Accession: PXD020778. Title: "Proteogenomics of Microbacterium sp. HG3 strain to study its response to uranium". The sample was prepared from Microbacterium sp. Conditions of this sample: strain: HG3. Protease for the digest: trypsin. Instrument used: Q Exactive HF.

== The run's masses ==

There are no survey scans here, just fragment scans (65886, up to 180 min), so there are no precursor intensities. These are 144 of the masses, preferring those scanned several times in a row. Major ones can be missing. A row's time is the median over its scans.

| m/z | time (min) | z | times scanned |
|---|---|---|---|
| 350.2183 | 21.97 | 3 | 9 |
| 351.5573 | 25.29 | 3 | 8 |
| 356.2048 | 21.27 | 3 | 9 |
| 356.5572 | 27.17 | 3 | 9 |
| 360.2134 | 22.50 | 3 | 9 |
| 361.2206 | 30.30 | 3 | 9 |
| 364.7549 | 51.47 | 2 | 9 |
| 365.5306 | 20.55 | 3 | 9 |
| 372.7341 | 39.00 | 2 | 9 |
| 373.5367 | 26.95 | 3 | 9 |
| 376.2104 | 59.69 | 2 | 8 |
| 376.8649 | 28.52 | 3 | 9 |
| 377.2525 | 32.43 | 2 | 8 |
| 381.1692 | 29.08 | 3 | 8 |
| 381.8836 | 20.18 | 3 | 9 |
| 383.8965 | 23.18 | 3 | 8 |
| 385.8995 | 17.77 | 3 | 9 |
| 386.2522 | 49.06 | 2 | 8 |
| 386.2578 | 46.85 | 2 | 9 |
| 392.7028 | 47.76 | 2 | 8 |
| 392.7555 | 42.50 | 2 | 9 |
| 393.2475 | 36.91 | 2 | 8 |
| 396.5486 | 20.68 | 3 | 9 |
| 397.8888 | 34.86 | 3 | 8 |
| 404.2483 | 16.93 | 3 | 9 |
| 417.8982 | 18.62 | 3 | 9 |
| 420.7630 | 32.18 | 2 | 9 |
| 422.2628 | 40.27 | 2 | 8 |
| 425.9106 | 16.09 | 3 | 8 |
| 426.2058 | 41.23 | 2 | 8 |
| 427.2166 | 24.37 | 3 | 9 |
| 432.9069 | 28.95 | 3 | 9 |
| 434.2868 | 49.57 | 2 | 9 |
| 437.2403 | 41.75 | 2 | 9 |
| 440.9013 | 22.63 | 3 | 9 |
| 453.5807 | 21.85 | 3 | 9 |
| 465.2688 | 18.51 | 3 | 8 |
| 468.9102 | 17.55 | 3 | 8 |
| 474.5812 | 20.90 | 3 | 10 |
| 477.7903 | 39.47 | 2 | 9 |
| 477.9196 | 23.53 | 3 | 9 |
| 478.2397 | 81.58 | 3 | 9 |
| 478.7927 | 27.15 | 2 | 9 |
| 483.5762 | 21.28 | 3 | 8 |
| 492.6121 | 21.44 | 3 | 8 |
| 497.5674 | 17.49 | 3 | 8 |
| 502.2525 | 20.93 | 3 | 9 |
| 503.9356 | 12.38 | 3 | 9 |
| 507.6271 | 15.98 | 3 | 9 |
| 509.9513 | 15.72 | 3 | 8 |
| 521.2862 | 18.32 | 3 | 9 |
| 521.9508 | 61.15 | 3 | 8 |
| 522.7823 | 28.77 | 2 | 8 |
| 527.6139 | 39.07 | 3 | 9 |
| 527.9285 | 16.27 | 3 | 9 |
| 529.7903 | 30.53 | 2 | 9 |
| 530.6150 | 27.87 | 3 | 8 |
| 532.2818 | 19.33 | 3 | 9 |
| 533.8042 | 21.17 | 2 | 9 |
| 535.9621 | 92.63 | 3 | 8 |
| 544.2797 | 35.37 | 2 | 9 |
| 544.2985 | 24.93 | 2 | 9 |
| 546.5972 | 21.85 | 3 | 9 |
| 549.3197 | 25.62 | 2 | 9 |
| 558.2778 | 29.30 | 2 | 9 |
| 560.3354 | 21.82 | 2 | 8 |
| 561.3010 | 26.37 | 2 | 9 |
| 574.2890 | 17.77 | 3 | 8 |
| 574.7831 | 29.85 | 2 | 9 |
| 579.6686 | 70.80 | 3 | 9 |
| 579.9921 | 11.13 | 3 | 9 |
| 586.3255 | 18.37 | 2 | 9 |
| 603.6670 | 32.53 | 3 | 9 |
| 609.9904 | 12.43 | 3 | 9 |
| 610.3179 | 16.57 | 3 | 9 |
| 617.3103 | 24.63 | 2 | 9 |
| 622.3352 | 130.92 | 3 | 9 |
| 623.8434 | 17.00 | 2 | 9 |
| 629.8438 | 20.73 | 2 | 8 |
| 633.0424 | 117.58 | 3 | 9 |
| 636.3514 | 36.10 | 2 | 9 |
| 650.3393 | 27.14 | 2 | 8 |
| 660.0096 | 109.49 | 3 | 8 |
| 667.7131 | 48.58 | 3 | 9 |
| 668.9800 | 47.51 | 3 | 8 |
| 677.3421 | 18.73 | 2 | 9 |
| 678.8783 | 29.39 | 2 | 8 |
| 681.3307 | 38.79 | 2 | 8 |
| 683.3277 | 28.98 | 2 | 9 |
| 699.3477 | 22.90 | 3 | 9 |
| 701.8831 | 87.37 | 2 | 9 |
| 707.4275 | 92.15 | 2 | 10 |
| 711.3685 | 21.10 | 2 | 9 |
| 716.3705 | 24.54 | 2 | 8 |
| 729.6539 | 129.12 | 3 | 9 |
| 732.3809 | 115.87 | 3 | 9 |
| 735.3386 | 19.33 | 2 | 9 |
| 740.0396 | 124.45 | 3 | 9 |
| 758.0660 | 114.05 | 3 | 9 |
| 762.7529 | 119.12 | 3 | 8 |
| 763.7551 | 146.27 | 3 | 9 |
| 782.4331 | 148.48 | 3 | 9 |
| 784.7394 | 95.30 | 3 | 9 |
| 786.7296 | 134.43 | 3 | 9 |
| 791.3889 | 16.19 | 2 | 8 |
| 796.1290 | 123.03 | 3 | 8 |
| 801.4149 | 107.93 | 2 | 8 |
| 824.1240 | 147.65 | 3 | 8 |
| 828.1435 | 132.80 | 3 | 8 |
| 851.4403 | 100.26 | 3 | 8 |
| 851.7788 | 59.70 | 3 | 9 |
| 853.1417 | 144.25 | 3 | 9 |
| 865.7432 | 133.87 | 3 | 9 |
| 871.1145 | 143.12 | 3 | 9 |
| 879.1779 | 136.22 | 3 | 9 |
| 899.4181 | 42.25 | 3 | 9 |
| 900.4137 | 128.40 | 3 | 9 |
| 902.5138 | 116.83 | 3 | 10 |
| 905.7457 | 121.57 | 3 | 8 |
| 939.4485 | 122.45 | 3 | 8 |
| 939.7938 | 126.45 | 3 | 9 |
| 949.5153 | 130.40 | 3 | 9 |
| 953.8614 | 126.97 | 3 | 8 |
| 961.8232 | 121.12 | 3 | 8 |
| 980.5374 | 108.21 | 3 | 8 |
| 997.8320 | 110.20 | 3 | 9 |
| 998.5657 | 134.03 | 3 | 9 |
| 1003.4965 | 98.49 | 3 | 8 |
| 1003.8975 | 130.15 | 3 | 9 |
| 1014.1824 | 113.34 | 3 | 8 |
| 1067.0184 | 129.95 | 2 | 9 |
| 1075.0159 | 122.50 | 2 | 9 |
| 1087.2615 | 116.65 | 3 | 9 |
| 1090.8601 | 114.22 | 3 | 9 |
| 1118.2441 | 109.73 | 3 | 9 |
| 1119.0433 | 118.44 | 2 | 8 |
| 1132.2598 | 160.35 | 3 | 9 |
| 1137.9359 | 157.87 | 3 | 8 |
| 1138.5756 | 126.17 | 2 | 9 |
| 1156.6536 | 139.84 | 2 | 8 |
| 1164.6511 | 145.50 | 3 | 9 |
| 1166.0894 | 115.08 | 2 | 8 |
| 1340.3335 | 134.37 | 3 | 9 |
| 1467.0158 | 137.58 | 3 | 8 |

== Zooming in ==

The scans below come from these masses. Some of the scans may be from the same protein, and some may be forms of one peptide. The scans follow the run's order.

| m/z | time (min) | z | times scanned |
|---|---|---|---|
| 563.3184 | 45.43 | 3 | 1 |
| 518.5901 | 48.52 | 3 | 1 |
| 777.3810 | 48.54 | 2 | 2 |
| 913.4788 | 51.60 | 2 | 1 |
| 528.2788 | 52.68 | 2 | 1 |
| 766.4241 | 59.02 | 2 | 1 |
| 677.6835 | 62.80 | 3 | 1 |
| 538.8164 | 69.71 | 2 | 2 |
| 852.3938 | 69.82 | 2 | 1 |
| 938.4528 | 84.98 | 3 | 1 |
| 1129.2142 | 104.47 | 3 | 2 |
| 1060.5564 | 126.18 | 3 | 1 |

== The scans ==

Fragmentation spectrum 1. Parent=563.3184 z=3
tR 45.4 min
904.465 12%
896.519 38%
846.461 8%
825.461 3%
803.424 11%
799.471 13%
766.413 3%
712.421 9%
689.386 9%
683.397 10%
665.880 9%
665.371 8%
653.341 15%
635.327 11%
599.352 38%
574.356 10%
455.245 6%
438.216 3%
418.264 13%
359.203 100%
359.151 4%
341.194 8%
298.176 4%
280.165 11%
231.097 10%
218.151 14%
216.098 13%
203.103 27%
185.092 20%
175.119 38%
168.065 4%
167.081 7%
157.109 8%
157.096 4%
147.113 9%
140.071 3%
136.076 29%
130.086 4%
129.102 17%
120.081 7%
Peaks accounted for:
mz,ion
175.119,y1
359.203,y3
683.397,b6
846.461,b7
665.371,b11^2
157.109,y1-H2O
341.194,y3-H2O
825.461,y7-NH3
599.352,b10-NH3^2
157.096,internal PS-CO
167.081,internal PS-H2O
185.092,internal PS
136.076,imm(Y)
Plausible peptides:
1. RIWVAGYIVRDPSR (prob. 90%)

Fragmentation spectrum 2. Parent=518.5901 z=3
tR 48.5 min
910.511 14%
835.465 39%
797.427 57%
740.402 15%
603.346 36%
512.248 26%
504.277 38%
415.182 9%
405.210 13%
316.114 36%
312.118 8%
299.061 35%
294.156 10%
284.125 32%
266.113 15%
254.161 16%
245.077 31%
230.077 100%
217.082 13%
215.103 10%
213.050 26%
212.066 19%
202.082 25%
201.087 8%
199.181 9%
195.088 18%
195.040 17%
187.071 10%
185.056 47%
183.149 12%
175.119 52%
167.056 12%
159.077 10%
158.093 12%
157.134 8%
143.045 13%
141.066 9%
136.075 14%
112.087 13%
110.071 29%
Peaks accounted for:
mz,ion
175.119,y1
405.210,y3
504.277,y4
603.346,y5
740.402,y6
797.427,y7
910.511,y8
230.077,b2
158.093,y1-NH3
212.066,b2-H2O
213.050,b2-NH3
312.118,b3-NH3
202.082,a2
195.088,internal GH
201.087,internal EA
215.103,internal VD
217.082,internal DE-CO
245.077,internal DE
294.156,internal GHV
316.114,internal DEA
415.182,internal VDEA
110.071,imm(H)
112.087,imm(R-NH3)
Plausible peptides:
1. DNVDEAIGHVVTER (prob. 99%)

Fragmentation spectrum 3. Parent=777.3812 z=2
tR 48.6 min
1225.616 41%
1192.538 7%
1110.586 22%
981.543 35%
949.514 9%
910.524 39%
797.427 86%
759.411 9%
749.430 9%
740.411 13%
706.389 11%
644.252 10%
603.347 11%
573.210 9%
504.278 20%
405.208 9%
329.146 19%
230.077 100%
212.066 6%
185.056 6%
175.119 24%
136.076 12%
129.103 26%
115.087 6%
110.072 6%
Same neutral mass as scan 2, at another charge and at about the same time. Recurring here: scan 2's b2, y1, y3, y4, y5, y6 and y7.
Peaks accounted for:
mz,ion
175.119,y1
405.208,y3
504.278,y4
603.347,y5
740.411,y6
797.427,y7
981.543,y9
1110.586,y10
1225.616,y11
230.077,b2
329.146,b3
573.210,b5
644.252,b6
212.066,b2-H2O
110.072,imm(H)
Plausible peptides:
1. DNVDEAIGHVVTER (prob. 99%)

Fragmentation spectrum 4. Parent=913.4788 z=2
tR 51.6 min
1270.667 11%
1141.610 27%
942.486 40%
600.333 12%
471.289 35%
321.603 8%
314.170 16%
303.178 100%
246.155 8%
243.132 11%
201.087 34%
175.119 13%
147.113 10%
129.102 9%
Peaks accounted for:
mz,ion
147.113,y1
471.289,y4
600.333,y5
942.486,y9
1141.610,y11
1270.667,y12
201.087,b2
314.170,b3
129.102,y1-H2O
243.132,internal LE
Plausible peptides:
1. EALLEEAKGVADEPNIK (prob. 99%)

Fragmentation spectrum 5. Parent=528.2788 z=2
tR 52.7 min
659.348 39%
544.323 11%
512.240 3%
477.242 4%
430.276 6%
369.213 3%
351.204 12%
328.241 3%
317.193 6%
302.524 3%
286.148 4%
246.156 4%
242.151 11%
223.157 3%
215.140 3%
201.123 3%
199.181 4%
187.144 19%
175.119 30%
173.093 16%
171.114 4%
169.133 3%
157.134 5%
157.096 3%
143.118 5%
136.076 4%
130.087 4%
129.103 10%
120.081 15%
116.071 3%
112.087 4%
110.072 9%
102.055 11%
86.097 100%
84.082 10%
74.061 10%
Peaks accounted for:
mz,ion
175.119,y1
246.156,y2
317.193,y3
430.276,y4
544.323,y5
659.348,y6
512.240,b5
173.093,internal AT
187.144,internal TI-CO
215.140,internal TI
74.061,imm(T)
86.097,imm(L/I)
112.087,imm(R-NH3)
Plausible peptides:
1. (pyro)-QATIDNLAAR (prob. 99%)

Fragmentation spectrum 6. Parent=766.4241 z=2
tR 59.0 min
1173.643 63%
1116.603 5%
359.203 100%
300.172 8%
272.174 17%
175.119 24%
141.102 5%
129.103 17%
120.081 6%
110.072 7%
Peaks accounted for:
mz,ion
175.119,y1
359.203,y3
300.172,b2
1173.643,b10
272.174,a2
Plausible peptides:
1. IWVAGYIVRDPSR (prob. 90%)

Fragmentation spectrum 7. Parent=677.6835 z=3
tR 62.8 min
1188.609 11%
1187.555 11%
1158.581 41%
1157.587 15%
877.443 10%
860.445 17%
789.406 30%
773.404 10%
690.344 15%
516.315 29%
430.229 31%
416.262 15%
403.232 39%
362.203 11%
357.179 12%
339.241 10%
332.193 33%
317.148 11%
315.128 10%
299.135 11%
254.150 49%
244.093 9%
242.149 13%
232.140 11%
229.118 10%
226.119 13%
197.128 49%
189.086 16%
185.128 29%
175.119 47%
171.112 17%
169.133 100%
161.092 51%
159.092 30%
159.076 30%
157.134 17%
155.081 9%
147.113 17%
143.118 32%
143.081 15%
Peaks accounted for:
mz,ion
147.113,y1
332.193,y3
403.232,y4
516.315,y5
773.404,y8
860.445,y9
1188.609,y12
189.086,b2
317.148,b3
430.229,b4
299.135,b3-H2O
877.443,b18-NH3^2
161.092,a2
315.128,internal DQA
357.179,internal QLD
Plausible peptides:
1. TSQLDQAVKEASDAAIAANK (prob. 99%)

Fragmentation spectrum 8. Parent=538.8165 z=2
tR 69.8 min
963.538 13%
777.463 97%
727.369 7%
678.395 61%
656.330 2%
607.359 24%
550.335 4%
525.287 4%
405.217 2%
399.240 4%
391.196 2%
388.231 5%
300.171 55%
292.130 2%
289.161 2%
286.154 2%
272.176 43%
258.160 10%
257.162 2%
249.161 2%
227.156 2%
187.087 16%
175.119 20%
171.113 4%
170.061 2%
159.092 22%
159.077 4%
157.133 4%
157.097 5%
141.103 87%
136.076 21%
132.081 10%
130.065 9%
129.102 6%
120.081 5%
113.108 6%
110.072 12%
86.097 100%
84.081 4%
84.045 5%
Peaks accounted for:
mz,ion
175.119,y1
550.335,y4
607.359,y5
678.395,y6
777.463,y7
963.538,y8
300.171,b2
399.240,b3
257.162,y2-NH3
272.176,a2
171.113,internal VA
258.160,internal WV-CO
286.154,internal WV
292.130,internal AGY
391.196,internal VAGY
405.217,internal AGYI
86.097,imm(L/I)
136.076,imm(Y)
159.092,imm(W)
Plausible peptides:
1. IWVAGYIVR (prob. 99%)

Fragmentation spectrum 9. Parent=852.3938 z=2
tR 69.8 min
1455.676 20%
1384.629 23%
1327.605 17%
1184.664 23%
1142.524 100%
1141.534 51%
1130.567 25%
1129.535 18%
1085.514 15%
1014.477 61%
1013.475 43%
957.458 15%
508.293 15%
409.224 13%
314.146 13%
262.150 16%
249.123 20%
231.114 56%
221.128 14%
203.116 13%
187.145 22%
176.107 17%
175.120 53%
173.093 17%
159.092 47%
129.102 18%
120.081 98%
Peaks accounted for: no ion series assigned
Plausible peptides: no reliable match

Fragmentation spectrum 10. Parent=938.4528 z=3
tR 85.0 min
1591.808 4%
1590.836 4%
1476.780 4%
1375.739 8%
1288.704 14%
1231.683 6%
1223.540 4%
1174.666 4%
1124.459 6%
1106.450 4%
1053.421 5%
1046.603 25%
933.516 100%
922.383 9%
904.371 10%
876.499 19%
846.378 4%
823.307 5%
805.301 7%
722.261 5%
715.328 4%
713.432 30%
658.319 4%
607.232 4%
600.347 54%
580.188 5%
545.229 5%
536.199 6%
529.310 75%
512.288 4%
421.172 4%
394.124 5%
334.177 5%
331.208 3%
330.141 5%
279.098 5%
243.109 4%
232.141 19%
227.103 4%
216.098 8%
Peaks accounted for:
mz,ion
232.141,y2
331.208,y3
529.310,y5
600.347,y6
713.432,y7
876.499,y8
933.516,y9
1046.603,y10
1174.666,y11
1231.683,y12
1288.704,y13
1375.739,y14
1476.780,y15
1590.836,y16
421.172,b4
536.199,b5
607.232,b6
722.261,b7
823.307,b8
922.383,b9
1053.421,b10
1124.459,b11
1223.540,b12
512.288,y5-NH3
805.301,b8-H2O
904.371,b9-H2O
1106.450,b11-H2O
216.098,internal NT
243.109,internal GGQ
279.098,internal YD
330.141,internal SGGQ
334.177,internal IGY
394.124,internal YDD
Plausible peptides:
1. AAYDDADTVMAVNTSGGQIGYLAPTVGR (prob. 99%)

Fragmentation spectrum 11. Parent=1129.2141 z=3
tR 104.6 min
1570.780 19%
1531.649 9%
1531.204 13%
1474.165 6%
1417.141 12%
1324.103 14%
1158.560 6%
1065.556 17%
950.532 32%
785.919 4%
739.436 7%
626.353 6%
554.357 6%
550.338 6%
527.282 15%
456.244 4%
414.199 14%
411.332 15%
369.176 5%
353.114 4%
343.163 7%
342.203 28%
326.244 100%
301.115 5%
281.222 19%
Peaks accounted for:
mz,ion
550.338,y4
950.532,y8
1065.556,y9
1570.780,y13
1158.560,y20^2
1324.103,y23^2
1474.165,y26^2
326.244,b3
554.357,b5
739.436,b7
301.115,internal DNA
342.203,internal IID
343.163,internal IDN
414.199,internal IDNA
456.244,internal IIDN
Plausible peptides:
1. IVIIDNASEDDTTDVVDSFRDDIGTEIVYR (prob. 90%)

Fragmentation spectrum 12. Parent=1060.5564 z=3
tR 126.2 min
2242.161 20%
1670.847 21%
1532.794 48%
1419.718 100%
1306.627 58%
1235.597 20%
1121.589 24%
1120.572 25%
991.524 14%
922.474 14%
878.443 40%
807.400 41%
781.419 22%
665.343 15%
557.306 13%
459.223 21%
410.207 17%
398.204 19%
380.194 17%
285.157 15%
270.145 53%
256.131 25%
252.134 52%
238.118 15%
Peaks accounted for:
mz,ion
557.306,y5
807.400,y7
878.443,y8
991.524,y9
1120.572,y10
1235.597,y11
1306.627,y12
1419.718,y13
1532.794,y14
256.131,b3
238.118,b3-H2O
410.207,b5-H2O
922.474,b10-NH3
252.134,internal PAT-H2O
270.145,internal PAT
285.157,internal GIN
398.204,internal PATQ
459.223,internal PFVD
Plausible peptides:
1. ASPATQGINVPFVDLHILADELASYGPEVR (prob. 90%)

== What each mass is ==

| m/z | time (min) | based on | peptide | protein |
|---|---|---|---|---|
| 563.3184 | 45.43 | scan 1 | RIWVAGYIVRDPSR | carA |
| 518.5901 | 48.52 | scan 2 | DNVDEAIGHVVTER | - |
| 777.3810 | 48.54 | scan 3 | DNVDEAIGHVVTER | - |
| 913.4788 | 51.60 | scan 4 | EALLEEAKGVADEPNIK | - |
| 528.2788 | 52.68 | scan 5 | (pyro)-QATIDNLAAR | carA |
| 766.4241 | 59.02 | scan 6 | IWVAGYIVRDPSR | carA |
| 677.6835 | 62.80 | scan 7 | TSQLDQAVKEASDAAIAANK | - |
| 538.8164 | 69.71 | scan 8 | IWVAGYIVR | carA |
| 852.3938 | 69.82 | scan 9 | unknown | - |
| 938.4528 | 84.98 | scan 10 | AAYDDADTVMAVNTSGGQIGYLAPTVGR | - |
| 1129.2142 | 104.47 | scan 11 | IVIIDNASEDDTTDVVDSFRDDIGTEIVYR | - |
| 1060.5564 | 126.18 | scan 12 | ASPATQGINVPFVDLHILADELASYGPEVR | - |

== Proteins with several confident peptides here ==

- Scans 1, 5, 6 and 8: 4 peptides of Carbamoyl phosphate synthase small chain (carA, A0A4Y4B5E5, Microbacterium maritypicum). These scans cover residues 88-101 and 205-214 of its 392 residues.